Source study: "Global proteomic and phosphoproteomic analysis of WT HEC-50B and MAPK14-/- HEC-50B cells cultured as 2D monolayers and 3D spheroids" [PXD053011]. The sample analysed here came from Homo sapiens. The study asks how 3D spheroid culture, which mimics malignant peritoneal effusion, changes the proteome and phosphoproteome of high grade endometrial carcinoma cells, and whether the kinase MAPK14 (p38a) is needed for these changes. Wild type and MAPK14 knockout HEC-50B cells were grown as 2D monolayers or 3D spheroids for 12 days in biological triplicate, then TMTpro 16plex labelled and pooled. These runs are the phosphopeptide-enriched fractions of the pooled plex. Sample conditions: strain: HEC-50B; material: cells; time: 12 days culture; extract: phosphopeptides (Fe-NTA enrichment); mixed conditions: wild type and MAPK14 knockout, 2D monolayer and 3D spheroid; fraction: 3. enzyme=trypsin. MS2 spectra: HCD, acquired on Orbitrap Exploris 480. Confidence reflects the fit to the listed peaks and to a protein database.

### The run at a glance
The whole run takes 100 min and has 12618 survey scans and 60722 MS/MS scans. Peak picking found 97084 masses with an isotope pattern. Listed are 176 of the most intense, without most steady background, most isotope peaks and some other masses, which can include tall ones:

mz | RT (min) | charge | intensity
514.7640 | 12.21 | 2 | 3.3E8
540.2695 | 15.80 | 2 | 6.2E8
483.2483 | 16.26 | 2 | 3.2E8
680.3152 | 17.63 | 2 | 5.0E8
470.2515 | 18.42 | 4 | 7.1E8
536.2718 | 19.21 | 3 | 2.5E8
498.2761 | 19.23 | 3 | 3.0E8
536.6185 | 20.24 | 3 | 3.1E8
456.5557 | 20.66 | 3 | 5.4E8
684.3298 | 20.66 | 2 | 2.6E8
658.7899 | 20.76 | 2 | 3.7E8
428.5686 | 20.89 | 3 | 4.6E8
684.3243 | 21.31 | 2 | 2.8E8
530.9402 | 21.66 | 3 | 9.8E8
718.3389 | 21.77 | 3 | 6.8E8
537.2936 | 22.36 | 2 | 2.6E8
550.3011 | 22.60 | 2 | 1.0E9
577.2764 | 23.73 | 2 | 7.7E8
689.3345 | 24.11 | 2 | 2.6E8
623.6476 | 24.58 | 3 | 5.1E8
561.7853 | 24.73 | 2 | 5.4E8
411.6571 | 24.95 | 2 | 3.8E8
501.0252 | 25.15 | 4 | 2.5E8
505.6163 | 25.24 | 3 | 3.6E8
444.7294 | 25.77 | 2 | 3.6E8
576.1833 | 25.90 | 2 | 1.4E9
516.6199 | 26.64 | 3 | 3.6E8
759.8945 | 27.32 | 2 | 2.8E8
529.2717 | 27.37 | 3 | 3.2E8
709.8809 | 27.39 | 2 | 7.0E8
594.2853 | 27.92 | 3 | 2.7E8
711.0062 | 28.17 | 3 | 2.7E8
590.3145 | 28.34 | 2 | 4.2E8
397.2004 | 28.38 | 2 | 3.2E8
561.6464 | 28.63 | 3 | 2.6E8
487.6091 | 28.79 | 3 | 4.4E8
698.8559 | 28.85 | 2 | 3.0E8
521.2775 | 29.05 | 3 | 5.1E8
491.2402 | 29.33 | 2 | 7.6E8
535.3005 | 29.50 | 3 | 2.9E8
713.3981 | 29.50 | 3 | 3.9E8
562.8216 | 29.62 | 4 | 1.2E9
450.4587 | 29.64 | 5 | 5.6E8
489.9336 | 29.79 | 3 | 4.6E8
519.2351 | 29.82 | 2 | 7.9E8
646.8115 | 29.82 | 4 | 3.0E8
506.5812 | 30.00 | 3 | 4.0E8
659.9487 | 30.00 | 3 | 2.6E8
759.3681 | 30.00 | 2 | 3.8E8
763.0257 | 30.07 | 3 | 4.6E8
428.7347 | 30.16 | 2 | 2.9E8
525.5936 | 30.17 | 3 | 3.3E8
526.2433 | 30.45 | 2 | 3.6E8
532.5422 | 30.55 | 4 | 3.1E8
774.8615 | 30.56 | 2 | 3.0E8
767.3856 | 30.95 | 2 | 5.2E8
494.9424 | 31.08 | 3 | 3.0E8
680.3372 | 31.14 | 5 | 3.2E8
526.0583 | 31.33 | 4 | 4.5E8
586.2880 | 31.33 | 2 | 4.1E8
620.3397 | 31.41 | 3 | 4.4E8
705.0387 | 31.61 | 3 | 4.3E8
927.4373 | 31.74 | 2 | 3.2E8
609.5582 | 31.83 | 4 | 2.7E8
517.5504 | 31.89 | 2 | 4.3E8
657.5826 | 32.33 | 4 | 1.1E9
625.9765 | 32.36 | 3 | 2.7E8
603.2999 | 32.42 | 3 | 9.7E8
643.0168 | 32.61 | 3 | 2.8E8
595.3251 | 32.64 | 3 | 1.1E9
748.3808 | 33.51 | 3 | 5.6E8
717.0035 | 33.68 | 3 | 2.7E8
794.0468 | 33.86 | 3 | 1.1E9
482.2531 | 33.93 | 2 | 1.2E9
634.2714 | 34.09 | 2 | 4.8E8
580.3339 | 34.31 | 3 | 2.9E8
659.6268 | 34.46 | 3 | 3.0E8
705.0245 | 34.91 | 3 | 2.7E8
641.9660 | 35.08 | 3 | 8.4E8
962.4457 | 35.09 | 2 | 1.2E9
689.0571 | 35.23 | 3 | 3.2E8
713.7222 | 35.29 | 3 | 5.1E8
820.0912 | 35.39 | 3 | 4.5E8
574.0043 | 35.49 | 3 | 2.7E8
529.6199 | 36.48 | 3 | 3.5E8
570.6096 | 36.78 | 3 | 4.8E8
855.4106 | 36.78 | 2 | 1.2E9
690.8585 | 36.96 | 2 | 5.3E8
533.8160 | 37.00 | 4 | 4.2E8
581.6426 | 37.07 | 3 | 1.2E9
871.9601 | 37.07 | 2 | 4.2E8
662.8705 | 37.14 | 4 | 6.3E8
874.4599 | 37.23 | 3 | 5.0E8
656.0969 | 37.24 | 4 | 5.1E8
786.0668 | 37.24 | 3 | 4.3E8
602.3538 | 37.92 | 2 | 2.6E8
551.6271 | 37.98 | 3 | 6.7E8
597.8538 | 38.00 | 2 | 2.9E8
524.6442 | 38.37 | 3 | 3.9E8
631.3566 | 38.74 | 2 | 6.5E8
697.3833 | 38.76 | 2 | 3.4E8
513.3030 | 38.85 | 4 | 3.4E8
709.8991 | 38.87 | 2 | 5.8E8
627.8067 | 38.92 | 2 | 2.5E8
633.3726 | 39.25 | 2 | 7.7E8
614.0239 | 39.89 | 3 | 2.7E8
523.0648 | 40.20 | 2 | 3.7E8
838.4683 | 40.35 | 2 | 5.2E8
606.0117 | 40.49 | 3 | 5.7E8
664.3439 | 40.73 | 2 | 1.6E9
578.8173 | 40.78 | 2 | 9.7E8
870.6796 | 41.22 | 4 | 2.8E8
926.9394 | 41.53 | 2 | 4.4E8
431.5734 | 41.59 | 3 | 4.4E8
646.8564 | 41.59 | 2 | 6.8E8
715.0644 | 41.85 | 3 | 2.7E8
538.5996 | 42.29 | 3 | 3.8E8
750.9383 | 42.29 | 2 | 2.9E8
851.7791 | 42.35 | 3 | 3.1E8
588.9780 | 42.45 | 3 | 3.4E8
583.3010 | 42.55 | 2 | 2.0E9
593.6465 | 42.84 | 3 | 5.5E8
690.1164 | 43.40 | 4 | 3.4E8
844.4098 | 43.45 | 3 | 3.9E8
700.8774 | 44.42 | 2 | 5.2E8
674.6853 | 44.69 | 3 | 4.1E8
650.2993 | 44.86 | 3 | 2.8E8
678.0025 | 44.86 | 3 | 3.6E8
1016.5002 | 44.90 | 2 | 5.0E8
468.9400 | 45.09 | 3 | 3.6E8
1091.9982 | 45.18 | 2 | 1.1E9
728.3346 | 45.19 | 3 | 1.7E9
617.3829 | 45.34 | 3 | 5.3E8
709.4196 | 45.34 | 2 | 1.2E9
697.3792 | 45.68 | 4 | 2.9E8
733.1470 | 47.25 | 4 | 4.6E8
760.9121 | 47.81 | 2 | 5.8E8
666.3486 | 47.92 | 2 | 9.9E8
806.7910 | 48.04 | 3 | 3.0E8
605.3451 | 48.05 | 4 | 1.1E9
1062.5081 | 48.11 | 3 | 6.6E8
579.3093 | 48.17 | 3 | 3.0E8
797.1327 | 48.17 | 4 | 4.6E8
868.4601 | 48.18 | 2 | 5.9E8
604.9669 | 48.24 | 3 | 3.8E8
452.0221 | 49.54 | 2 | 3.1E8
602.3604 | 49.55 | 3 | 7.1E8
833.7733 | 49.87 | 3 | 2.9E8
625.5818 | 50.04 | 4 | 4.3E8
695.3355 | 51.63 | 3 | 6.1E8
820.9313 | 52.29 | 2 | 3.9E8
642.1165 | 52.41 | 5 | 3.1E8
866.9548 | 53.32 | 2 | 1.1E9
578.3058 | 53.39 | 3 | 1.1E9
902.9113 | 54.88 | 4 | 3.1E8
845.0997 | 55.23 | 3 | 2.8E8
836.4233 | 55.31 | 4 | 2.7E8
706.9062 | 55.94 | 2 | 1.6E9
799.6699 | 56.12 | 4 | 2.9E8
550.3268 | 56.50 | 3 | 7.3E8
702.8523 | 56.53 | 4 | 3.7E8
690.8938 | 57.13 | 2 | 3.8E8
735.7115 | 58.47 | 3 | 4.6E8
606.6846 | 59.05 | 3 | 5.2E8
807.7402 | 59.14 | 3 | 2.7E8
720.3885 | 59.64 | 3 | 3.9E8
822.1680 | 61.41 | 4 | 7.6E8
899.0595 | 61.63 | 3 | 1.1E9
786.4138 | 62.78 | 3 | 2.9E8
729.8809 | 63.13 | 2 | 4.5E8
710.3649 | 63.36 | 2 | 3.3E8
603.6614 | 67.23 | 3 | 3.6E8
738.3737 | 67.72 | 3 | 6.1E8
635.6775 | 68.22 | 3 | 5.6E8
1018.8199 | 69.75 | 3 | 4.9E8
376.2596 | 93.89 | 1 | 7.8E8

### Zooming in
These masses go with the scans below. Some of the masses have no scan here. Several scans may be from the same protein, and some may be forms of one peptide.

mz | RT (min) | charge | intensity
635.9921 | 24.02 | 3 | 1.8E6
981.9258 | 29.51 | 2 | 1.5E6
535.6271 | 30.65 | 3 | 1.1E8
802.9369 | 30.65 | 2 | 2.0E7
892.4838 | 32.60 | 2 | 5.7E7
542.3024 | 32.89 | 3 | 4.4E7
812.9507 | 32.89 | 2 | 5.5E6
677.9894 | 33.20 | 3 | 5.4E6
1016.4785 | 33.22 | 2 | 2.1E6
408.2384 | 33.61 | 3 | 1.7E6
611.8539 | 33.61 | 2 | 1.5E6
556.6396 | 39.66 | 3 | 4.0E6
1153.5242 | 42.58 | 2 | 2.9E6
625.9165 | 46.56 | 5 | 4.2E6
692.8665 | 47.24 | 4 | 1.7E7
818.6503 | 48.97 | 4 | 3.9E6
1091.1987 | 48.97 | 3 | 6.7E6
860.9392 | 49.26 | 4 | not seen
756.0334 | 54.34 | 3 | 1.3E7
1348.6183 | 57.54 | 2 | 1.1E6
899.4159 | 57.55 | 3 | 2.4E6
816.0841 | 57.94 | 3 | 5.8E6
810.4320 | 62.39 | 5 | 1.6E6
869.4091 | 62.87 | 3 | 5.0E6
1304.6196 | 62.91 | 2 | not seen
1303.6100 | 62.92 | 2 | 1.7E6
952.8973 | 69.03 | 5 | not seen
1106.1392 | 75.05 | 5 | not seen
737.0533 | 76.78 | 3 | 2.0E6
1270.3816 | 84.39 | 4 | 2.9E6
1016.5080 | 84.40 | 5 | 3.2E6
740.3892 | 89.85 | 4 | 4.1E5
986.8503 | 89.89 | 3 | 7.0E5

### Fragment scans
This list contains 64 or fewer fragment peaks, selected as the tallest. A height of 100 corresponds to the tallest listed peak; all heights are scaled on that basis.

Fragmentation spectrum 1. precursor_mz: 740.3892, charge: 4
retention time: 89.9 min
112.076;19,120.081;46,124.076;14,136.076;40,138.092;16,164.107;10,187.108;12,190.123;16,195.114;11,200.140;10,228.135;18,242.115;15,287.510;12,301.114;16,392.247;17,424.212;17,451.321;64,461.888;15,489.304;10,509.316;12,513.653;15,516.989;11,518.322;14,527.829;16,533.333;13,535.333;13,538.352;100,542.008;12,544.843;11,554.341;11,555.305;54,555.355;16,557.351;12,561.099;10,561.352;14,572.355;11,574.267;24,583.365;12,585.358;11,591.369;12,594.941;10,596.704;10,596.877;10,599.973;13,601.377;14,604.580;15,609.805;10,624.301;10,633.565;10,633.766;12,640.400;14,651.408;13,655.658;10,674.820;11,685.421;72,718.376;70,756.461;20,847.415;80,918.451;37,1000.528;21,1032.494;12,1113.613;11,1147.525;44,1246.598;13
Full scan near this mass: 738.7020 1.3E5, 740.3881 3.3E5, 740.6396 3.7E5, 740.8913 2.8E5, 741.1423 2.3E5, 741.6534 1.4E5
Marked peaks: 451.321 (y1+), 538.352 (y2+), 685.421 (y3+), 756.461 (y4+), 1000.528 (y6+), 1113.613 (y7+), 392.247 (b1+), 555.305 (b2+), 718.376 (b3+), 847.415 (b4+), 918.451 (b5+), 1032.494 (b6+), 1147.525 (b7+), 1246.598 (b8+), 200.140 (internal-IN-CO), 228.135 (internal-IN), 301.114 (internal-AND), 120.081 (Imm-F), 136.076 (Imm-Y)
First choice: [TMTpro]-SYYEANDVTSAINIIDEAFSK[TMTpro]
Est. probability: 99%
Not ruled out: n/a

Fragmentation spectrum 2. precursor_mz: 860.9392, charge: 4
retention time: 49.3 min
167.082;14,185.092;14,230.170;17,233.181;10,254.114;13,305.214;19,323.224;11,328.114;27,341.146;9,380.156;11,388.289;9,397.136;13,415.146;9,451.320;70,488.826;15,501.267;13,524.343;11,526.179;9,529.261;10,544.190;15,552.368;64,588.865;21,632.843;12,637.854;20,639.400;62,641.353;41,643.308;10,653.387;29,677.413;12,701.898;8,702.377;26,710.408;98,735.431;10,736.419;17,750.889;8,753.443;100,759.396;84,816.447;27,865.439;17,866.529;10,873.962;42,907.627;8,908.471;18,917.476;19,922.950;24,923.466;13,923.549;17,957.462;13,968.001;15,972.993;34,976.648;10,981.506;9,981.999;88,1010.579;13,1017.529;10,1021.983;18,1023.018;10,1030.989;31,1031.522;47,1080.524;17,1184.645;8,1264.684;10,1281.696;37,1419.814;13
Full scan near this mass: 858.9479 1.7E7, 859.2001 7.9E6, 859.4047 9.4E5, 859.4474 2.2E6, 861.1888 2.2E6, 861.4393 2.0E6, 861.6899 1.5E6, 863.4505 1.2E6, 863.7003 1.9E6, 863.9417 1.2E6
Marked peaks: 451.320 (y1+), 552.368 (y2+), 639.400 (y3+), 753.443 (y4+), 866.529 (y5+), 923.549 (y6+), 1010.579 (y7+), 1184.645 (y9+), 1281.696 (y10+), 641.353 (y10++), 907.627 (b3+), 637.854 (b6++), 702.377 (b7++), 759.396 (b8++), 865.439 (b10++), 922.950 (b11++), 1030.989 (b13++), 1080.524 (b14++), 735.431 (y4-H2O+), 736.419 (y4-NH3+), 632.843 (y10-NH3++), 976.648 (b4-H3PO4+), 488.826 (b4-H3PO4++), 524.343 (b5-H3PO4++), 588.865 (b6-H3PO4++), 653.387 (b7-H3PO4++), 1419.814 (b8-H3PO4+), 710.408 (b8-H3PO4++), 750.889 (b8-NH3++), 816.447 (b10-H3PO4++), 873.962 (b11-H3PO4++), 917.476 (b12-H3PO4++), 957.462 (b12-H2O++), 981.999 (b13-H3PO4++), 1021.983 (b13-H2O++), 167.082 (internal-PS-H2O), 185.092 (internal-PS), 328.114 (internal-PDD), 341.146 (internal-ENP), 415.146 (internal-PDDS), 529.261 (internal-PSSSGI), 544.190 (internal-PDDSE), 305.214 (intact tag)
First choice: [TMTpro]-GK[TMTpro]LS[Phospho]AEENPDDSEVPSSSGINSTK[TMTpro]
Est. probability: 95%
Not ruled out: n/a

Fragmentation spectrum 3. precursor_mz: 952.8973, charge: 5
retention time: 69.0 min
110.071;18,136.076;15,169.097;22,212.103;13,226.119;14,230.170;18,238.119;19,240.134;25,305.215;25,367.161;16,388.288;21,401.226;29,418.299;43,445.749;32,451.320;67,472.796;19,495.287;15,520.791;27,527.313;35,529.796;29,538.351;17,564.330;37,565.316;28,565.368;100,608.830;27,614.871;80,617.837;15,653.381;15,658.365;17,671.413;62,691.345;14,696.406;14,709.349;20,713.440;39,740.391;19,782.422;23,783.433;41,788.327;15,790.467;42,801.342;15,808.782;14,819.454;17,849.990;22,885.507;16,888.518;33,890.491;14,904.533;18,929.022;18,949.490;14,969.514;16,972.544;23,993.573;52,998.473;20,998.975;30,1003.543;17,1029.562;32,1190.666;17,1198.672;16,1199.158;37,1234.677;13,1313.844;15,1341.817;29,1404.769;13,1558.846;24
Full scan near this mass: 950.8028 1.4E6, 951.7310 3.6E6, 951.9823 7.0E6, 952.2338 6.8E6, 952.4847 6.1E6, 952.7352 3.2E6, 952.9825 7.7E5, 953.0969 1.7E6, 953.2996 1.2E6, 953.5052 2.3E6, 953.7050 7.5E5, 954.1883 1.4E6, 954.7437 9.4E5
Marked peaks: 451.320 (y1+), 696.406 (y3+), 783.433 (y4+), 993.573 (y6+), 713.440 (y7++), 849.990 (y10++), 885.507 (y11++), 929.022 (y12++), 972.544 (y13++), 1029.562 (y14++), 1198.672 (y18++), 418.299 (b1+), 565.368 (b2+), 888.518 (b5+), 1558.846 (b13-H3PO4+), 949.490 (precursor-NH3^5), 240.134 (internal-APA), 305.215 (intact tag)
First choice: [TMTpro]-IFPPETS[Phospho]ASVAATPPPSTASAPAAVNSSASADK[TMTpro]PLSNMK[TMTpro]
Est. probability: 60%
Not ruled out: [TMTpro]-IFPPET[Phospho]SASVAATPPPSTASAPAAVNSSASADK[TMTpro]PLSNMK[TMTpro] 15%; [TMTpro]-IFPPETSASVAAT[Phospho]PPPSTASAPAAVNSSASADK[TMTpro]PLSNMK[TMTpro] 10%

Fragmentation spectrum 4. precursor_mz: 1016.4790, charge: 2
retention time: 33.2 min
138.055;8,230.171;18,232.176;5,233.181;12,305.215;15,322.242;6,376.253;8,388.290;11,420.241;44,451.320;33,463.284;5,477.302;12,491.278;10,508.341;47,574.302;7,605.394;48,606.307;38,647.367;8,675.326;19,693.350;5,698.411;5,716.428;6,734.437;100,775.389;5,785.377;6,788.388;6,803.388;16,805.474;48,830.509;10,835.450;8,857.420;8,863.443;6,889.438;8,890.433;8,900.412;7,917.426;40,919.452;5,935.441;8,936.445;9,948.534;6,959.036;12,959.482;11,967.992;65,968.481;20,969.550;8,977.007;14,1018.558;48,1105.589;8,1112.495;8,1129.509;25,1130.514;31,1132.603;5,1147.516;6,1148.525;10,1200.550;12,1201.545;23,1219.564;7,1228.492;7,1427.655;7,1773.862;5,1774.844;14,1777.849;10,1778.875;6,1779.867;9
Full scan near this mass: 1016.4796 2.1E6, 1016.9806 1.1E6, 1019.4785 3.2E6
Marked peaks: 451.320 (y1+), 508.341 (y2+), 734.437 (y4+), 805.474 (y5+), 420.241 (b1+), 491.278 (b2+), 606.307 (b3+), 716.428 (y4-H2O+), 675.326 (b4-H3PO4+), 803.388 (b5-H3PO4+), 917.426 (b6-H3PO4+), 1129.509 (b8-H3PO4+), 1200.550 (b9-H3PO4+), 463.284 (a2+), 305.215 (intact tag), 1130.514 (b8-H3PO4+ isotope)
First choice: [TMTpro]-DADS[Phospho]QNPDAPEGK[TMTpro]
Est. probability: 99%
Not ruled out: n/a

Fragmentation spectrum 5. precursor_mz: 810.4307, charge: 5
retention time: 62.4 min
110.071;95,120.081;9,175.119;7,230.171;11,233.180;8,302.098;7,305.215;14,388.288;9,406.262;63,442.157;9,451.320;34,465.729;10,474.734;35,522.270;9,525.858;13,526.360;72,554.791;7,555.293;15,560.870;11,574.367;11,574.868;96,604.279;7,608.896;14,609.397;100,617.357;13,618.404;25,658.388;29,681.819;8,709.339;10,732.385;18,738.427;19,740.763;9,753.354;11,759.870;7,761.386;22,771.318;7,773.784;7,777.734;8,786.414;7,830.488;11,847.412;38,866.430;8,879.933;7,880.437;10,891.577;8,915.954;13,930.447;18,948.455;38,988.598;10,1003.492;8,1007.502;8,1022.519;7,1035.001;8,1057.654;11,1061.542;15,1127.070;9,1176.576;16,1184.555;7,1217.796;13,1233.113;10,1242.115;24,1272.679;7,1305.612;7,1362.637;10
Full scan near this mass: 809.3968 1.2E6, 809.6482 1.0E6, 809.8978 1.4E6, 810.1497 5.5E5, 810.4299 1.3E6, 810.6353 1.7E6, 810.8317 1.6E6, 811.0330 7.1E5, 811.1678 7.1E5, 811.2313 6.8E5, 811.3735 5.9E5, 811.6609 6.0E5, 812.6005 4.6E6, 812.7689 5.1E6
Marked peaks: 451.320 (y1+), 526.360 (y4++), 658.388 (y6++), 406.262 (b1+), 617.357 (b3+), 732.385 (b4+), 847.412 (b5+), 948.455 (b6+), 1061.542 (b7+), 1176.576 (b8+), 1305.612 (b9+), 1362.637 (b10+), 1035.001 (b17++), 1127.070 (b19++), 1242.115 (b21++), 560.870 (y5-H3PO4++), 1217.796 (y6-H3PO4+), 609.397 (y6-H3PO4++), 930.447 (b6-H2O+), 1233.113 (b21-H2O++), 302.098 (internal-DEG), 442.157 (internal-PNDD), 110.071 (Imm-H), 305.215 (intact tag)
First choice: [TMTpro]-TPNDDTLDEGVGLVHSNIATEHIPS[Phospho]PAK[TMTpro]K[TMTpro]
Est. probability: 99%
Not ruled out: n/a

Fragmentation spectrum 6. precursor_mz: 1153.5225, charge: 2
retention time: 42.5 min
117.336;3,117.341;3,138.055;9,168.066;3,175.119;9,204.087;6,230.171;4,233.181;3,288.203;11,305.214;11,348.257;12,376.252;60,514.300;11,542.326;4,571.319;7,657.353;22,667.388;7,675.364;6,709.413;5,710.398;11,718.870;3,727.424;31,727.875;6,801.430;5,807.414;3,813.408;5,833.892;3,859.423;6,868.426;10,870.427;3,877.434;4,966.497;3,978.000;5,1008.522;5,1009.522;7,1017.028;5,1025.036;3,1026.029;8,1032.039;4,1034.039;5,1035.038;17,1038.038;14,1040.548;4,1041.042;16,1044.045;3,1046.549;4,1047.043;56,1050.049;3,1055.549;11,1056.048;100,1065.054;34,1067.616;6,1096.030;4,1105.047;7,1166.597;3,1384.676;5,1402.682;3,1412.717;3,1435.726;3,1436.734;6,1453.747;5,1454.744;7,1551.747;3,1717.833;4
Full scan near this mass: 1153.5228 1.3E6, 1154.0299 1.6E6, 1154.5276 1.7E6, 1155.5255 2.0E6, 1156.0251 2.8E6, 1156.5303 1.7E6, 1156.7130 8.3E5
Marked peaks: 175.119 (y1+), 288.203 (y2+), 514.300 (y4+), 727.424 (y6+), 376.252 (b1+), 709.413 (y6-H2O+), 710.398 (y6-NH3+), 1008.522 (y9-H2O+), 1166.597 (y11-H3PO4+), 1453.747 (y14-H3PO4+), 542.326 (b3-H3PO4+), 657.353 (b4-H3PO4+), 348.257 (a1+), 305.214 (intact tag), 1454.744 (y14-H3PO4+ isotope)
First choice: [TMTpro]-APS[Phospho]DSSLGT[Phospho]PSDGRPELR
Est. probability: 30%
Not ruled out: [TMTpro]-APSDS[Phospho]SLGT[Phospho]PSDGRPELR 25%; [TMTpro]-APSDSS[Phospho]LGT[Phospho]PSDGRPELR 10%; [TMTpro]-APS[Phospho]DSSLGTPS[Phospho]DGRPELR 5%

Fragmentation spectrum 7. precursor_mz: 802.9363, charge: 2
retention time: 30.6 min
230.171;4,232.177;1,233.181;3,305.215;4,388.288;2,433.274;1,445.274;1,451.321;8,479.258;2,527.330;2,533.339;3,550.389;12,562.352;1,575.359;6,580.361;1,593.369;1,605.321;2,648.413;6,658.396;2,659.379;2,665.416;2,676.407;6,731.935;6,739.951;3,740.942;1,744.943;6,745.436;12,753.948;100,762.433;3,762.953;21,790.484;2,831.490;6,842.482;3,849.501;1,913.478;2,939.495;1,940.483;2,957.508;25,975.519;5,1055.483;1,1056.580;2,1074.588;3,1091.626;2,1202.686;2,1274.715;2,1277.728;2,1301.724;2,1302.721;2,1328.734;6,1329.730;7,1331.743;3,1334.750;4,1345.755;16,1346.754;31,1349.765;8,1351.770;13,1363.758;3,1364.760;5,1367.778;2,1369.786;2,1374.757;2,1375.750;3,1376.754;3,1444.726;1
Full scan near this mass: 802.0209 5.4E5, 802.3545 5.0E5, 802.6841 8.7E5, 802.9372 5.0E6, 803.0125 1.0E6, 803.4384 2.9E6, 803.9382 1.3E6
Marked peaks: 451.321 (y1+), 550.389 (y2+), 665.416 (y3+), 575.359 (b2+), 676.407 (b3+), 1055.483 (b6+), 831.490 (y5-H3PO4+), 658.396 (b3-H2O+), 659.379 (b3-NH3+), 842.482 (b5-H3PO4+), 957.508 (b6-H3PO4+), 479.258 (b6-H3PO4++), 1056.580 (b7-H3PO4+), 648.413 (a3+), 753.948 (precursor-H3PO4++), 305.215 (intact tag)
First choice: [TMTpro]-NRTPS[Phospho]DVK[TMTpro]
Est. probability: 95%
Not ruled out: n/a

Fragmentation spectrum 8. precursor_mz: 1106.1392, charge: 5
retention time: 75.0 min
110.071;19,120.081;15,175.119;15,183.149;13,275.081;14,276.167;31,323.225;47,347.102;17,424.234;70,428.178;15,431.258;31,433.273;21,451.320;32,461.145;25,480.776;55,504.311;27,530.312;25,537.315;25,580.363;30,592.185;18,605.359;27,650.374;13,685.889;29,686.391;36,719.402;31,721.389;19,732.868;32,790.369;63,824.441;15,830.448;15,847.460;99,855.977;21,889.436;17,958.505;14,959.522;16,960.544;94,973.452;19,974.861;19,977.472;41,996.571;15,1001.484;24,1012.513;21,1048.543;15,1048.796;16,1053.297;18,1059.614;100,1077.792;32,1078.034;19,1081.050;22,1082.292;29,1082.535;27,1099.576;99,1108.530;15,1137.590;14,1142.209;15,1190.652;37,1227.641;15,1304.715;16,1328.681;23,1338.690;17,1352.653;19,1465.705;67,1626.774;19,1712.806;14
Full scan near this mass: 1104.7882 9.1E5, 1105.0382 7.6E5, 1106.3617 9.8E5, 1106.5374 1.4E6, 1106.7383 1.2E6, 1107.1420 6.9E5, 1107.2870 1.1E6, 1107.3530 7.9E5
Marked peaks: none made
First choice: no reliable match

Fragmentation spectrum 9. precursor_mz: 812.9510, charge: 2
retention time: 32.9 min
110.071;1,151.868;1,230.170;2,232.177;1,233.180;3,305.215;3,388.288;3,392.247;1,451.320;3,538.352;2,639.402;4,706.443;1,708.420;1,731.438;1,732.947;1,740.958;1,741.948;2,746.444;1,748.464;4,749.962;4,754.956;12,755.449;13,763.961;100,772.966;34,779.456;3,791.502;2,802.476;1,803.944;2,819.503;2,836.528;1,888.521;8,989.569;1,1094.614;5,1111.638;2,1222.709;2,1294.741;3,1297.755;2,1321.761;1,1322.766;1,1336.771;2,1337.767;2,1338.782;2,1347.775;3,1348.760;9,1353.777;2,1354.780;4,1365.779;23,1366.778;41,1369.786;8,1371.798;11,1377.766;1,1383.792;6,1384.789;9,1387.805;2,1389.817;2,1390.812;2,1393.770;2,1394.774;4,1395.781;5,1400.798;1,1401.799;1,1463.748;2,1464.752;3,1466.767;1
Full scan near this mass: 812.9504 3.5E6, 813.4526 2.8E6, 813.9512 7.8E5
Marked peaks: 451.320 (y1+), 538.352 (y2+), 639.402 (y3+), 392.247 (b1+), 748.464 (b4+), 819.503 (b5+), 708.420 (y4-H3PO4+), 779.456 (y5-H3PO4+), 731.438 (b4-NH3+), 802.476 (b5-NH3+), 888.521 (b6-H3PO4+), 989.569 (b7-H3PO4+), 791.502 (a5+), 763.961 (precursor-H3PO4++), 803.944 (precursor-H2O++), 305.215 (intact tag)
First choice: [TMTpro]-SSLRAS[Phospho]TSK[TMTpro]
Est. probability: 90%
Not ruled out: n/a

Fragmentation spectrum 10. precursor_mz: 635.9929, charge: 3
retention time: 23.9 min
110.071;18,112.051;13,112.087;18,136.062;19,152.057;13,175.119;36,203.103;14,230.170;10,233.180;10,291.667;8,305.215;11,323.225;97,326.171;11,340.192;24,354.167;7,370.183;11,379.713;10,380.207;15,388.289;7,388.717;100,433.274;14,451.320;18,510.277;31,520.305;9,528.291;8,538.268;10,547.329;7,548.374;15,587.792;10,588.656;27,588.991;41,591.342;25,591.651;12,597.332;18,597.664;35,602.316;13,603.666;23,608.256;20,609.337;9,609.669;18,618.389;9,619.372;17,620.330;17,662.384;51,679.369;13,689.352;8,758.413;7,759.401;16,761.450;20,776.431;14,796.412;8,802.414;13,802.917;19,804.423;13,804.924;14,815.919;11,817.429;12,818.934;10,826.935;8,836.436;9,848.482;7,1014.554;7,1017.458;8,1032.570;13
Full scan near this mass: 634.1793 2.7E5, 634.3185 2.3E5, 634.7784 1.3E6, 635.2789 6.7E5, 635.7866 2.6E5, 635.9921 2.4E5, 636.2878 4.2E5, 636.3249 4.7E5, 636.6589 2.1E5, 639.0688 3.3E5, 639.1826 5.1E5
Marked peaks: 175.119 (y1+), 291.667 (y4++), 679.369 (y5+), 340.192 (y5++), 776.431 (y6+), 388.717 (y6++), 433.274 (b1+), 520.305 (b2+), 591.342 (b3+), 662.384 (b4+), 761.450 (b5+), 848.482 (b6+), 759.401 (y6-NH3+), 380.207 (y6-NH3++), 609.337 (y11-H3PO4++), 1032.570 (b8-H3PO4+), 602.316 (internal-PPHNR), 110.071 (Imm-H), 112.087 (Imm-R-NH3), 305.215 (intact tag)
First choice: [TMTpro]-QSAAVSTT[Phospho]PPHNRR
Est. probability: 90%
Not ruled out: [TMTpro]-QSAAVST[Phospho]TPPHNRR 5%

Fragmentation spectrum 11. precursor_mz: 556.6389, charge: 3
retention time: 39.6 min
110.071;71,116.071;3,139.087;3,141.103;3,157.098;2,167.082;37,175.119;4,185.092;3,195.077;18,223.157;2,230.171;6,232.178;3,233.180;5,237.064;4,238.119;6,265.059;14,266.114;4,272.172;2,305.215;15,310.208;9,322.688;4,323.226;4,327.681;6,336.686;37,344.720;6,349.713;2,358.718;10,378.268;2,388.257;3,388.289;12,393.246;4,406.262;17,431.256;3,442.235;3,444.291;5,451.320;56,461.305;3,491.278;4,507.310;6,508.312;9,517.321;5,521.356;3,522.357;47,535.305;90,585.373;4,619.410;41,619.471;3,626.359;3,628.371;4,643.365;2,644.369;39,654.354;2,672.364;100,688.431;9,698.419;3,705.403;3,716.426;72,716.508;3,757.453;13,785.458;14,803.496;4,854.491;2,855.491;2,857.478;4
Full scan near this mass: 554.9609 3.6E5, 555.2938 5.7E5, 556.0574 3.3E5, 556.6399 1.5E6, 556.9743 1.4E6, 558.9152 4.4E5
Marked peaks: 451.320 (y1+), 522.357 (y2+), 619.410 (y3+), 310.208 (y3++), 442.235 (y5++), 406.262 (b1+), 535.305 (b2+), 672.364 (b3+), 336.686 (b3++), 688.431 (y4-H3PO4+), 344.720 (y4-H3PO4++), 393.246 (y5-H3PO4++), 654.354 (b3-H2O+), 327.681 (b3-H2O++), 378.268 (a1+), 507.310 (a2+), 644.369 (a3+), 237.064 (internal-PS[Phospho]-CO), 265.059 (internal-PS[Phospho]), 110.071 (Imm-H), 305.215 (intact tag)
First choice: [TMTpro]-TEHIPS[Phospho]PAK[TMTpro]
Est. probability: 99%
Not ruled out: n/a

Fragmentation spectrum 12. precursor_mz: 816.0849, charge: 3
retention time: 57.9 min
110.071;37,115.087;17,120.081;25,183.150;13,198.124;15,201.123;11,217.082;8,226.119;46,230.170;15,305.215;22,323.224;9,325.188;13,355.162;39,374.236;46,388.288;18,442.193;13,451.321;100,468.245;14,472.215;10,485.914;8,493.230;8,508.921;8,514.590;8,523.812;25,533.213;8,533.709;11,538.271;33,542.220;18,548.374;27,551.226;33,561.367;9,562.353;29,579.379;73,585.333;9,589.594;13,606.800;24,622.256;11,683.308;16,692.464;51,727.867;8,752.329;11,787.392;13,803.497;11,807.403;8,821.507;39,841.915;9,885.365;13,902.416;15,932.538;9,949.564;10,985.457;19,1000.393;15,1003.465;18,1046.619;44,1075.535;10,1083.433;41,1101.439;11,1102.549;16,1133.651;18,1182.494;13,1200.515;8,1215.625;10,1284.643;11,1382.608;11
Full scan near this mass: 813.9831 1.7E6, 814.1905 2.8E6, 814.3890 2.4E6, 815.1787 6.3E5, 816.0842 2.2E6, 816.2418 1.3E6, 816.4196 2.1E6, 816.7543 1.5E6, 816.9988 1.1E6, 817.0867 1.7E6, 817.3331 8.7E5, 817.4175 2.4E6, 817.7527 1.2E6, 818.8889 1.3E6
Marked peaks: 451.321 (y1+), 579.379 (y2+), 692.464 (y3+), 821.507 (y4+), 949.564 (y5+), 1046.619 (y6+), 523.812 (y6++), 1133.651 (y7+), 472.215 (b1+), 683.308 (b3+), 885.365 (b5+), 1000.393 (b6+), 1101.439 (b7+), 1200.515 (b8+), 561.367 (y2-H2O+), 562.353 (y2-NH3+), 803.497 (y4-H2O+), 932.538 (y5-NH3+), 585.333 (b3-H3PO4+), 752.329 (b4-H2O+), 787.392 (b5-H3PO4+), 902.416 (b6-H3PO4+), 1003.465 (b7-H3PO4+), 1083.433 (b7-H2O+), 1182.494 (b8-H2O+), 1215.625 (b9-H3PO4+), 1382.608 (b10-H2O+), 198.124 (internal-PQ-CO), 201.123 (internal-TV), 217.082 (internal-DT), 226.119 (internal-PQ), 355.162 (internal-PQE), 442.193 (internal-SPQE), 468.245 (internal-PQEL), 305.215 (intact tag)
First choice: [TMTpro]-S[Phospho]PNSDDTVLSPQELQK[TMTpro]
Est. probability: 99%
Not ruled out: n/a

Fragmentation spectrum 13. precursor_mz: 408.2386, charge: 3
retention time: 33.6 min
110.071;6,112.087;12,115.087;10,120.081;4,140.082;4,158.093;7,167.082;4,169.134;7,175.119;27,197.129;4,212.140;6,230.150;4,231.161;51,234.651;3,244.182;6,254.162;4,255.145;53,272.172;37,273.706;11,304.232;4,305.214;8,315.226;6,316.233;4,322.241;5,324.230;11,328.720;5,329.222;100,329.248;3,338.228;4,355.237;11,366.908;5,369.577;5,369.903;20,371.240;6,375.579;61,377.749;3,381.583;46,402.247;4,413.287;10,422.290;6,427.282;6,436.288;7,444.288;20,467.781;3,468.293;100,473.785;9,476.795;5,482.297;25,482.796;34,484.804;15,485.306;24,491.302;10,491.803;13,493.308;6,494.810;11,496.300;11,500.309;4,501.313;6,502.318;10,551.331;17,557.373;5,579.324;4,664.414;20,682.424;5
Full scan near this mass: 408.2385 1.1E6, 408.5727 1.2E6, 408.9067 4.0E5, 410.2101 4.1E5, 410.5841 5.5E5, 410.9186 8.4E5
Marked peaks: 175.119 (y1+), 272.172 (y2+), 371.240 (y3+), 468.293 (y4+), 234.651 (y4++), 231.161 (b1++), 158.093 (y1-NH3+), 254.162 (y2-H2O+), 255.145 (y2-NH3+), 551.331 (y5-H3PO4+), 664.414 (y6-H3PO4+), 557.373 (b2-NH3+), 329.222 (b3-H3PO4++), 377.749 (b4-H3PO4++), 427.282 (b5-H3PO4++), 375.579 (precursor-H3PO4+++), 169.134 (internal-PV-CO), 197.129 (internal-PV), 112.087 (Imm-R-NH3), 305.214 (intact tag)
First choice: [TMTpro]-RIT[Phospho]PVPR
Est. probability: 99%
Not ruled out: n/a

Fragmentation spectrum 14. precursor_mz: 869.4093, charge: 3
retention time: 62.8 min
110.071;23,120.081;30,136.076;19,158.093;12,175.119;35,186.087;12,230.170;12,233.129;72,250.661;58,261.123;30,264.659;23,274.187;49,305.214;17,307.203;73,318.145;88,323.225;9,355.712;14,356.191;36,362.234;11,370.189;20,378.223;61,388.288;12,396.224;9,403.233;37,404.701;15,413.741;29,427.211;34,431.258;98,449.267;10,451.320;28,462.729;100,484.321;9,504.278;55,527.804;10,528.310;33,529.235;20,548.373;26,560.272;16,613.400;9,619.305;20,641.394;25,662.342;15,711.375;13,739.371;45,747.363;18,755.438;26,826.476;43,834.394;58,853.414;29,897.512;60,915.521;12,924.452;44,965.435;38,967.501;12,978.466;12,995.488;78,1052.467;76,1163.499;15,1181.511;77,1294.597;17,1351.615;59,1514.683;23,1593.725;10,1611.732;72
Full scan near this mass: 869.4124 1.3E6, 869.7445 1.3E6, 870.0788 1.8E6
Marked peaks: 175.119 (y1+), 274.187 (y2+), 403.233 (y3+), 504.278 (y4+), 619.305 (y5+), 747.363 (y6+), 834.394 (y7+), 965.435 (y8+), 1052.467 (y9+), 1181.511 (y10+), 1294.597 (y11+), 1351.615 (y12+), 1514.683 (y13+), 1611.732 (y14+), 362.234 (b1+), 529.235 (b2+), 739.371 (b4+), 853.414 (b5+), 924.452 (b6+), 995.488 (b7+), 158.093 (y1-NH3+), 1163.499 (y10-H2O+), 1593.725 (y14-H2O+), 431.258 (b2-H3PO4+), 528.310 (b3-H3PO4+), 641.394 (b4-H3PO4+), 755.438 (b5-H3PO4+), 826.476 (b6-H3PO4+), 897.512 (b7-H3PO4+), 978.466 (b7-NH3+), 711.375 (a4+), 186.087 (internal-NA), 233.129 (internal-PY-CO), 261.123 (internal-PY), 318.145 (internal-PYG), 396.224 (internal-PLNA), 560.272 (internal-PYGIE), 136.076 (Imm-Y), 305.214 (intact tag)
First choice: [TMTpro]-GS[Phospho]PLNAAPYGIESMSQDTEVR
Est. probability: 99%
Not ruled out: n/a

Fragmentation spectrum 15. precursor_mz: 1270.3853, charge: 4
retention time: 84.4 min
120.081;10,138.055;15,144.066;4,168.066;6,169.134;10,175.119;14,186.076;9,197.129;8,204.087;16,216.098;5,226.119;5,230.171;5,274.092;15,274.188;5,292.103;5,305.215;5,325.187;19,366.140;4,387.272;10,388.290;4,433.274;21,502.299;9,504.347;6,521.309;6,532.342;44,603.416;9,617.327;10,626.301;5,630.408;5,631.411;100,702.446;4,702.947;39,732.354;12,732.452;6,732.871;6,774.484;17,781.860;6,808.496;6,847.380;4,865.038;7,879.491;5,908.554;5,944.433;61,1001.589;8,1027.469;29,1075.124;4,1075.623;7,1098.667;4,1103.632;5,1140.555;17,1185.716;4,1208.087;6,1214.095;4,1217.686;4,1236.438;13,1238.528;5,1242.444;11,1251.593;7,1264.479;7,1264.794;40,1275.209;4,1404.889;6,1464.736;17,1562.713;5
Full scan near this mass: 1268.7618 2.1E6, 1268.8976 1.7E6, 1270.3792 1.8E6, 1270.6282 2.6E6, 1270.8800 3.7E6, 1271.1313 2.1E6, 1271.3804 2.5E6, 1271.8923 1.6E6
Marked peaks: 175.119 (y1+), 274.188 (y2+), 387.272 (y3+), 502.299 (y4+), 617.327 (y5+), 732.354 (y6+), 847.380 (y7+), 944.433 (y8+), 1238.528 (y10+), 1562.713 (y13+), 781.860 (y13++), 1027.469 (y17++), 433.274 (b1+), 532.342 (b2+), 631.411 (b3+), 1404.889 (b7+), 702.947 (b7++), 808.496 (b9++), 865.038 (b10++), 908.554 (b11++), 1001.589 (b13++), 1075.124 (b14++), 1103.632 (b15++), 1217.686 (b17++), 1140.555 (y10-H3PO4+), 1464.736 (y13-H3PO4+), 732.871 (y13-H3PO4++), 504.347 (a2+), 603.416 (a3+), 169.134 (internal-VP-CO), 197.129 (internal-VP), 216.098 (internal-SQ), 325.187 (internal-PNI), 774.484 (internal-PPFK[TMTpro]), 120.081 (Imm-F), 305.215 (intact tag), 1075.623 (b14++ isotope)
First choice: [TMTpro]-QVVPPFK[TMTpro]PNISGEFGLDNFDSQFTNEPVQLT[Phospho]PDDDDIVR
Est. probability: 99%
Not ruled out: n/a

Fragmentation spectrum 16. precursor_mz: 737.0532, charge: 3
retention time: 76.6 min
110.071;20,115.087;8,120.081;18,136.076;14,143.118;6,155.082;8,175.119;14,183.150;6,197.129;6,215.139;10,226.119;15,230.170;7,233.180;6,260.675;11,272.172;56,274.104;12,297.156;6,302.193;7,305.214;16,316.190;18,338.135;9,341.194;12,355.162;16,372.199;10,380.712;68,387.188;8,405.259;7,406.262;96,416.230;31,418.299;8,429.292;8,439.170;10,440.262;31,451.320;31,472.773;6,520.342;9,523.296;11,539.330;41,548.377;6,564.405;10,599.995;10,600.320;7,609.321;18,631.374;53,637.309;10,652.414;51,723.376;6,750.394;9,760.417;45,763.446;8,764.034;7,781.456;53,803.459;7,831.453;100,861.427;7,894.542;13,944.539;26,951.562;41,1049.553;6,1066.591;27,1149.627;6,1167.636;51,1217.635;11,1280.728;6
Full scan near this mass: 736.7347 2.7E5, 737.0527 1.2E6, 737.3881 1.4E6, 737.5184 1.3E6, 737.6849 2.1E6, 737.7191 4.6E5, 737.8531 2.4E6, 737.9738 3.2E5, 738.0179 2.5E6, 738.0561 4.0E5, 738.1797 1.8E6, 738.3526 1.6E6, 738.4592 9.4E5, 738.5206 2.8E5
Marked peaks: 175.119 (y1+), 272.172 (y2+), 439.170 (y3+), 637.309 (y5+), 750.394 (y6+), 406.262 (b1+), 631.374 (b3+), 760.417 (b4+), 831.453 (b5+), 944.539 (b6+), 1217.635 (b9+), 341.194 (y3-H3PO4+), 440.262 (y4-H3PO4+), 539.330 (y5-H3PO4+), 652.414 (y6-H3PO4+), 781.456 (y7-H3PO4+), 861.427 (y7-H2O+), 894.542 (y8-H3PO4+), 951.562 (y9-H3PO4+), 1066.591 (y10-H3PO4+), 1167.636 (y11-H3PO4+), 1280.728 (y12-H3PO4+), 803.459 (a5+), 197.129 (internal-IT-H2O), 215.139 (internal-IT), 226.119 (internal-PQ), 274.104 (internal-TDG), 355.162 (internal-PQE), 387.188 (internal-ITDG), 305.214 (intact tag)
First choice: [TMTpro]-TPQEAITDGLEIVVS[Phospho]PR
Est. probability: 99%
Not ruled out: n/a

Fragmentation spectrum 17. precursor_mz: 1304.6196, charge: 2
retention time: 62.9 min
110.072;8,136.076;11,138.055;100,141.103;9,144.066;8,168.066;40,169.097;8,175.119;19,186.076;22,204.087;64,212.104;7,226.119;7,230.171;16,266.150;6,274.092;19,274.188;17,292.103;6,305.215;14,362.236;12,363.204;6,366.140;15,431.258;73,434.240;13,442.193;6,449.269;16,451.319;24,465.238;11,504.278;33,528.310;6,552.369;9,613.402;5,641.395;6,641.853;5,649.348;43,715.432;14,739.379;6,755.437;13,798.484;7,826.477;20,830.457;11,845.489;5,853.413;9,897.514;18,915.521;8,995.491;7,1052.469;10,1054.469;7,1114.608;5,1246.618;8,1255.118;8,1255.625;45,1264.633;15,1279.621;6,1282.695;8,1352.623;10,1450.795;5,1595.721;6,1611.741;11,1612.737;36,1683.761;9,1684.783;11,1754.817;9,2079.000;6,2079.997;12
Marked peaks: 175.119 (y1+), 274.188 (y2+), 504.278 (y4+), 1052.469 (y9+), 1611.741 (y14+), 362.236 (b1+), 739.379 (b4+), 853.413 (b5+), 995.491 (b7+), 431.258 (b2-H3PO4+), 528.310 (b3-H3PO4+), 641.395 (b4-H3PO4+), 755.437 (b5-H3PO4+), 826.477 (b6-H3PO4+), 897.514 (b7-H3PO4+), 1754.817 (b14-H2O+), 136.076 (Imm-Y), 305.215 (intact tag), 1612.737 (y14+ isotope)
First choice: [TMTpro]-GS[Phospho]PLNAAPYGIESMSQDTEVR as its M+2 isotope
Est. probability: 95%
Not ruled out: n/a

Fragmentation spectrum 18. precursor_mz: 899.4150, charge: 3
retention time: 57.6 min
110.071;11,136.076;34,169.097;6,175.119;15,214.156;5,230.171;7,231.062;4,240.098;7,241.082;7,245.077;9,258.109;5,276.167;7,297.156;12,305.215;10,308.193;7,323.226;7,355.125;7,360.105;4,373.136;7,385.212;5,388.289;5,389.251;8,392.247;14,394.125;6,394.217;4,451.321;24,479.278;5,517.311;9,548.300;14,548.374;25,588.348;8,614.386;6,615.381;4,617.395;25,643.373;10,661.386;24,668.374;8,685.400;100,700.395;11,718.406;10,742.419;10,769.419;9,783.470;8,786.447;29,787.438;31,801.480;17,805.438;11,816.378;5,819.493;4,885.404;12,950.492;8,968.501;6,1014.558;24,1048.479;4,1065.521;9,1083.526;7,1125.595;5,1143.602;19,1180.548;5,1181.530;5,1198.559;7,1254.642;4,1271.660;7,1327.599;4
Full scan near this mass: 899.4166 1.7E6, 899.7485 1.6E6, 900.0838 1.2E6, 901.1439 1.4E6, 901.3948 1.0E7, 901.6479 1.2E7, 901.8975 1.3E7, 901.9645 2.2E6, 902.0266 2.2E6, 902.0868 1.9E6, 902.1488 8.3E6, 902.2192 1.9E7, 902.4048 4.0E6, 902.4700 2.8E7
Marked peaks: 175.119 (y1+), 276.167 (y2+), 389.251 (y3+), 517.311 (y4+), 588.348 (y5+), 685.400 (y6+), 786.447 (y7+), 1014.558 (y9+), 1143.602 (y10+), 1271.660 (y11+), 392.247 (b1+), 479.278 (b2+), 816.378 (b5+), 668.374 (y6-NH3+), 769.419 (y7-NH3+), 385.212 (y7-NH3++), 1125.595 (y10-H2O+), 1254.642 (y11-NH3+), 548.300 (b3-H3PO4+), 661.386 (b4-H3PO4+), 718.406 (b5-H3PO4+), 805.438 (b6-H3PO4+), 885.404 (b6-H2O+), 968.501 (b7-H3PO4+), 1083.526 (b8-H3PO4+), 1198.559 (b9-H3PO4+), 1327.599 (b10-H3PO4+), 169.097 (internal-PA), 231.062 (internal-DD), 240.098 (internal-EQ-H2O), 245.077 (internal-DE), 258.109 (internal-EQ), 297.156 (internal-PAQ), 355.125 (internal-DEQ-H2O), 360.105 (internal-DDE), 373.136 (internal-DEQ), 394.125 (internal-YDD), 136.076 (Imm-Y), 305.215 (intact tag)
First choice: [TMTpro]-SSS[Phospho]LGSYDDEQEDLTPAQLTR
Est. probability: 95%
Not ruled out: n/a

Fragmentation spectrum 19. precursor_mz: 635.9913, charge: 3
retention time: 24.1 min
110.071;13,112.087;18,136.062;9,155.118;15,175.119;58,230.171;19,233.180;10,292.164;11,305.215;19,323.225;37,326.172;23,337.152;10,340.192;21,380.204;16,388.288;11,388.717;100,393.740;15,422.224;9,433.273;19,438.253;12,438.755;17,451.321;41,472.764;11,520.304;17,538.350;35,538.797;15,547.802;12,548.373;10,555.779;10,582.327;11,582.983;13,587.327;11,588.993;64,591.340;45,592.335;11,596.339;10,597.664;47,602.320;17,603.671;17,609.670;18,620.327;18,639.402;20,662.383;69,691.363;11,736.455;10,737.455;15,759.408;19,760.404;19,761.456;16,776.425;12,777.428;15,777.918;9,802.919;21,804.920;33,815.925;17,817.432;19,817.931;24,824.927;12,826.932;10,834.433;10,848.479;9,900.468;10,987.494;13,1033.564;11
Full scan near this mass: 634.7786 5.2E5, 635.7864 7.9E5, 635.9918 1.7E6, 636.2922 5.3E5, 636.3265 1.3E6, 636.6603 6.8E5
The same precursor as scan 10 and at about the same time. Shared peaks include scan 10's b3+, b4+, b5+, b6+, y1+, y5++, y6+ and y6++.
Marked peaks: 175.119 (y1+), 582.327 (y4+), 340.192 (y5++), 776.425 (y6+), 388.717 (y6++), 433.273 (b1+), 520.304 (b2+), 591.340 (b3+), 662.383 (b4+), 761.456 (b5+), 848.479 (b6+), 759.408 (y6-NH3+), 380.204 (y6-NH3++), 817.432 (b13-H3PO4++), 602.320 (internal-PPHNR), 110.071 (Imm-H), 112.087 (Imm-R-NH3), 305.215 (intact tag), 817.931 (b13-H3PO4++ isotope)
First choice: [TMTpro]-QSAAVSTT[Phospho]PPHNRR
Est. probability: 80%
Not ruled out: [TMTpro]-QSAAVST[Phospho]TPPHNRR 15%

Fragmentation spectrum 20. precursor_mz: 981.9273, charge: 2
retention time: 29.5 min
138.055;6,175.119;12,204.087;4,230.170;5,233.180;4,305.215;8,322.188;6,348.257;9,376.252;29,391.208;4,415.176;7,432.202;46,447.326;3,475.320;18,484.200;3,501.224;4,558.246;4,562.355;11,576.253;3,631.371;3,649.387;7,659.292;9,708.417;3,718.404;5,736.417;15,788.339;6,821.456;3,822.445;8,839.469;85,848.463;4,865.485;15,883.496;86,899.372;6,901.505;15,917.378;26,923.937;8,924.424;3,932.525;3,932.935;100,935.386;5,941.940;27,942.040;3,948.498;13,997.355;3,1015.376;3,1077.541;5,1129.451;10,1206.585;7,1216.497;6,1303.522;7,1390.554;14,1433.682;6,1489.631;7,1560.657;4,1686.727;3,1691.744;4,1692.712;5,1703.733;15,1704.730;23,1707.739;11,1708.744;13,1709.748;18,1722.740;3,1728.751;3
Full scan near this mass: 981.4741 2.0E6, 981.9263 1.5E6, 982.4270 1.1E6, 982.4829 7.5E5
Marked peaks: 175.119 (y1+), 432.202 (y3+), 376.252 (b1+), 475.320 (b2+), 562.355 (b3+), 649.387 (b4+), 736.417 (b5+), 948.498 (b7+), 1077.541 (b8+), 1206.585 (b9+), 415.176 (y3-NH3+), 501.224 (y4-H3PO4+), 558.246 (y5-H3PO4+), 659.292 (y6-H3PO4+), 788.339 (y7-H3PO4+), 917.378 (y8-H3PO4+), 997.355 (y8-H2O+), 1129.451 (y10-H3PO4+), 1216.497 (y11-H3PO4+), 1303.522 (y12-H3PO4+), 1390.554 (y13-H3PO4+), 1489.631 (y14-H3PO4+), 631.371 (b4-H2O+), 718.404 (b5-H2O+), 1433.682 (b12-H3PO4+), 348.257 (a1+), 447.326 (a2+), 708.417 (a5+), 932.935 (precursor-H3PO4++), 305.215 (intact tag)
First choice: [TMTpro]-AVSSSPDEETGS[Phospho]PC[Carbamidomethyl]R
Est. probability: 98%
Not ruled out: n/a

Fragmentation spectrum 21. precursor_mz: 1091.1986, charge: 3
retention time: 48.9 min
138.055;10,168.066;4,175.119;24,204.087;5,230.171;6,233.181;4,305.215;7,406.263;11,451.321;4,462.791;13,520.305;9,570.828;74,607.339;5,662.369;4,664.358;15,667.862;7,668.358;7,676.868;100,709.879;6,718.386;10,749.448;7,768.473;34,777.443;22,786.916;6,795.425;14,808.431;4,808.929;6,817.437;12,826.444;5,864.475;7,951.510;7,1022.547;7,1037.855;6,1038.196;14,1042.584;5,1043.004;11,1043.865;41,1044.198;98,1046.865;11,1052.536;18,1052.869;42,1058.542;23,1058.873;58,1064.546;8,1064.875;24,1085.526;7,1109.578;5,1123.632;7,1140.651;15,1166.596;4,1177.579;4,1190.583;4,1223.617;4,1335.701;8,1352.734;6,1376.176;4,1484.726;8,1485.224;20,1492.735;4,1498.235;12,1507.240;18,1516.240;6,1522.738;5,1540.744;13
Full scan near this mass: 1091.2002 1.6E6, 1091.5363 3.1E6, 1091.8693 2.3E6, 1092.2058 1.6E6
Marked peaks: 175.119 (y1+), 768.473 (y7+), 462.791 (y8++), 1140.651 (y10+), 570.828 (y10++), 1352.734 (y12+), 676.868 (y12++), 406.263 (b1+), 520.305 (b2+), 607.339 (b3+), 664.358 (b4+), 777.443 (b5+), 864.475 (b6+), 951.510 (b7+), 1022.547 (b8+), 1109.578 (b9+), 1166.596 (b10+), 1223.617 (b11+), 1540.744 (b14+), 1123.632 (y10-NH3+), 1335.701 (y12-NH3+), 667.862 (y12-H2O++), 668.358 (y12-NH3++), 718.386 (y13-H3PO4++), 817.437 (y15-H3PO4++), 1522.738 (b14-H2O+), 749.448 (a5+), 1058.542 (precursor-H3PO4+++), 1085.526 (precursor-NH3+++), 305.215 (intact tag), 1058.873 (precursor-H3PO4+++ isotope)
First choice: [TMTpro]-TNSGISSASGGSTEPTT[Phospho]PDSERPAQALLR
Est. probability: 98%
Not ruled out: n/a

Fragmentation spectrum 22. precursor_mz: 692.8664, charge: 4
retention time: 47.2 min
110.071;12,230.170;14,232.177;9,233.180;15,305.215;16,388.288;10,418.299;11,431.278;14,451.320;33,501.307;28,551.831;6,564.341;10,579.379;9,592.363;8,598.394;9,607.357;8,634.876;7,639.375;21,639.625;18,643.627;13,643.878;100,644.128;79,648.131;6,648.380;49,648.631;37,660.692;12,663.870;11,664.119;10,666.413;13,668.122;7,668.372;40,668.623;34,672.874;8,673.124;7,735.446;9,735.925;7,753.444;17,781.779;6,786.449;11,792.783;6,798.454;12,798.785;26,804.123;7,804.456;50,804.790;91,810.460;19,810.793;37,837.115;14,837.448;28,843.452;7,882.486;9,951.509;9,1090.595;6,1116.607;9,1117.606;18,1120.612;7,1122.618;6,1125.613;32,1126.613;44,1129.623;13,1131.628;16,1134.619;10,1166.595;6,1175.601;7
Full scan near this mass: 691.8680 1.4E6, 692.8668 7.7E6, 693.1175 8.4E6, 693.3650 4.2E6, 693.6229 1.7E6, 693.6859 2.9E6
Marked peaks: 451.320 (y1+), 579.379 (y2+), 666.413 (y3+), 753.444 (y4+), 882.486 (y5+), 418.299 (b1+), 592.363 (b3+), 431.278 (b5++), 951.509 (y6-H3PO4+), 735.925 (y8-H3PO4++), 786.449 (y9-H3PO4++), 501.307 (b7-H3PO4++), 551.831 (b8-H3PO4++), 668.372 (precursor-H3PO4++++), 305.215 (intact tag), 668.623 (precursor-H3PO4++++ isotope)
First choice: [TMTpro]-LSSLRAS[Phospho]TSK[TMTpro]S[Phospho]ESSQK[TMTpro]
Est. probability: 80%
Not ruled out: [TMTpro]-LSSLRAS[Phospho]TS[Phospho]K[TMTpro]SESSQK[TMTpro] 20%

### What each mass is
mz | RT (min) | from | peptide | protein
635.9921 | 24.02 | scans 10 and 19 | [TMTpro]-QSAAVSTT[Phospho]PPHNRR (site uncertain) | RALGAPB
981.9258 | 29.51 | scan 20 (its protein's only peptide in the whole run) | [TMTpro]-AVSSSPDEETGS[Phospho]PC[Carbamidomethyl]R | BRME1 (rests on one peptide)
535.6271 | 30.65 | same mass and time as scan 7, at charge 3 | [TMTpro]-NRTPS[Phospho]DVK[TMTpro] | ANP32A (or a close relative)
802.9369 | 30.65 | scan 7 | [TMTpro]-NRTPS[Phospho]DVK[TMTpro] | ANP32A (or a close relative)
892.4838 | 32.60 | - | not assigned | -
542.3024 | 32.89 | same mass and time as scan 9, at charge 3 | [TMTpro]-SSLRAS[Phospho]TSK[TMTpro] | RPS6
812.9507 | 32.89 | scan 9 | [TMTpro]-SSLRAS[Phospho]TSK[TMTpro] | RPS6
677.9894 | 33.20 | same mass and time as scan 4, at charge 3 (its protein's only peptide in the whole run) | [TMTpro]-DADS[Phospho]QNPDAPEGK[TMTpro] | COPA (rests on one peptide)
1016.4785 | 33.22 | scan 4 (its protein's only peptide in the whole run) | [TMTpro]-DADS[Phospho]QNPDAPEGK[TMTpro] | COPA (rests on one peptide)
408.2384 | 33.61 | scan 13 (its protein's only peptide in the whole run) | [TMTpro]-RIT[Phospho]PVPR | KANSL2 (rests on one peptide)
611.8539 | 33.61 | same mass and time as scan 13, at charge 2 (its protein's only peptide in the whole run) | [TMTpro]-RIT[Phospho]PVPR | KANSL2 (rests on one peptide)
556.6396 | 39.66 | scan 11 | [TMTpro]-TEHIPS[Phospho]PAK[TMTpro] | HMGCS1
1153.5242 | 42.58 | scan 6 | [TMTpro]-APS[Phospho]DSSLGT[Phospho]PSDGRPELR (only a guess) | TRIP10, if the peptide is right
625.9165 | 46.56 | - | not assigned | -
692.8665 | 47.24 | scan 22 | [TMTpro]-LSSLRAS[Phospho]TSK[TMTpro]S[Phospho]ESSQK[TMTpro] (site uncertain) | RPS6
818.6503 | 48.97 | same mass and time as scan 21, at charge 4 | [TMTpro]-TNSGISSASGGSTEPTT[Phospho]PDSERPAQALLR | RALGAPB
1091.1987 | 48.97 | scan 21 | [TMTpro]-TNSGISSASGGSTEPTT[Phospho]PDSERPAQALLR | RALGAPB
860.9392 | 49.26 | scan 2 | [TMTpro]-GK[TMTpro]LS[Phospho]AEENPDDSEVPSSSGINSTK[TMTpro] | GTF3C3
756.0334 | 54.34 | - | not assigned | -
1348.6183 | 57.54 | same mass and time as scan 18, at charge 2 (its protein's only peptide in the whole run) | [TMTpro]-SSS[Phospho]LGSYDDEQEDLTPAQLTR | FAM13A (rests on one peptide)
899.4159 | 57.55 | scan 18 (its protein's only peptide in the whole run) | [TMTpro]-SSS[Phospho]LGSYDDEQEDLTPAQLTR | FAM13A (rests on one peptide)
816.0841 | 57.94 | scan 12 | [TMTpro]-S[Phospho]PNSDDTVLSPQELQK[TMTpro] | ARMCX3
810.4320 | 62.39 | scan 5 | [TMTpro]-TPNDDTLDEGVGLVHSNIATEHIPS[Phospho]PAK[TMTpro]K[TMTpro] | HMGCS1
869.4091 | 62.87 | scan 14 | [TMTpro]-GS[Phospho]PLNAAPYGIESMSQDTEVR | PTPN1
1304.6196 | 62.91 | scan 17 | [TMTpro]-GS[Phospho]PLNAAPYGIESMSQDTEVR as its M+2 isotope | PTPN1
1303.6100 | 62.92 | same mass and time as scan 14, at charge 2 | [TMTpro]-GS[Phospho]PLNAAPYGIESMSQDTEVR | PTPN1
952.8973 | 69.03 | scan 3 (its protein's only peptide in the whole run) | [TMTpro]-IFPPETS[Phospho]ASVAATPPPSTASAPAAVNSSASADK[TMTpro]PLSNMK[TMTpro] (site uncertain) | PARP1 (rests on one peptide)
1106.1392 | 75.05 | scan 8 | not assigned | -
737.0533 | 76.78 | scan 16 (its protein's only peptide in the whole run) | [TMTpro]-TPQEAITDGLEIVVS[Phospho]PR | RNF2 (rests on one peptide)
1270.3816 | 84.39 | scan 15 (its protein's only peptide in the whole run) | [TMTpro]-QVVPPFK[TMTpro]PNISGEFGLDNFDSQFTNEPVQLT[Phospho]PDDDDIVR | PRKCI (rests on one peptide)
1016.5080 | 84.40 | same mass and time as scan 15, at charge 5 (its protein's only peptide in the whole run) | [TMTpro]-QVVPPFK[TMTpro]PNISGEFGLDNFDSQFTNEPVQLT[Phospho]PDDDDIVR | PRKCI (rests on one peptide)
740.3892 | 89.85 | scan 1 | [TMTpro]-SYYEANDVTSAINIIDEAFSK[TMTpro] | GTF3C3
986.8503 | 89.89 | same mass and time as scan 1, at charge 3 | [TMTpro]-SYYEANDVTSAINIIDEAFSK[TMTpro] | GTF3C3

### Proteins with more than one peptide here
- Scans 1 and 2: 2 peptides of General transcription factor 3C polypeptide 3 (GTF3C3, Q9Y5Q9). These scans cover residues 40-63 and 299-319 of its 886 residues.
- Scans 5 and 11: 2 peptides of Hydroxymethylglutaryl-CoA synthase, cytoplasmic (HMGCS1, Q01581). These scans cover residues 471-499 of its 520 residues.
- Scans 9 and 22: 2 peptides of Small ribosomal subunit protein eS6 (RPS6, P62753). These scans cover residues 234-249 of its 249 residues.
- Scans 10, 19 and 21: 2 peptides of Ral GTPase-activating protein subunit beta (RALGAPB, Q86X10). These scans cover residues 372-385 and 718-746 of its 1494 residues.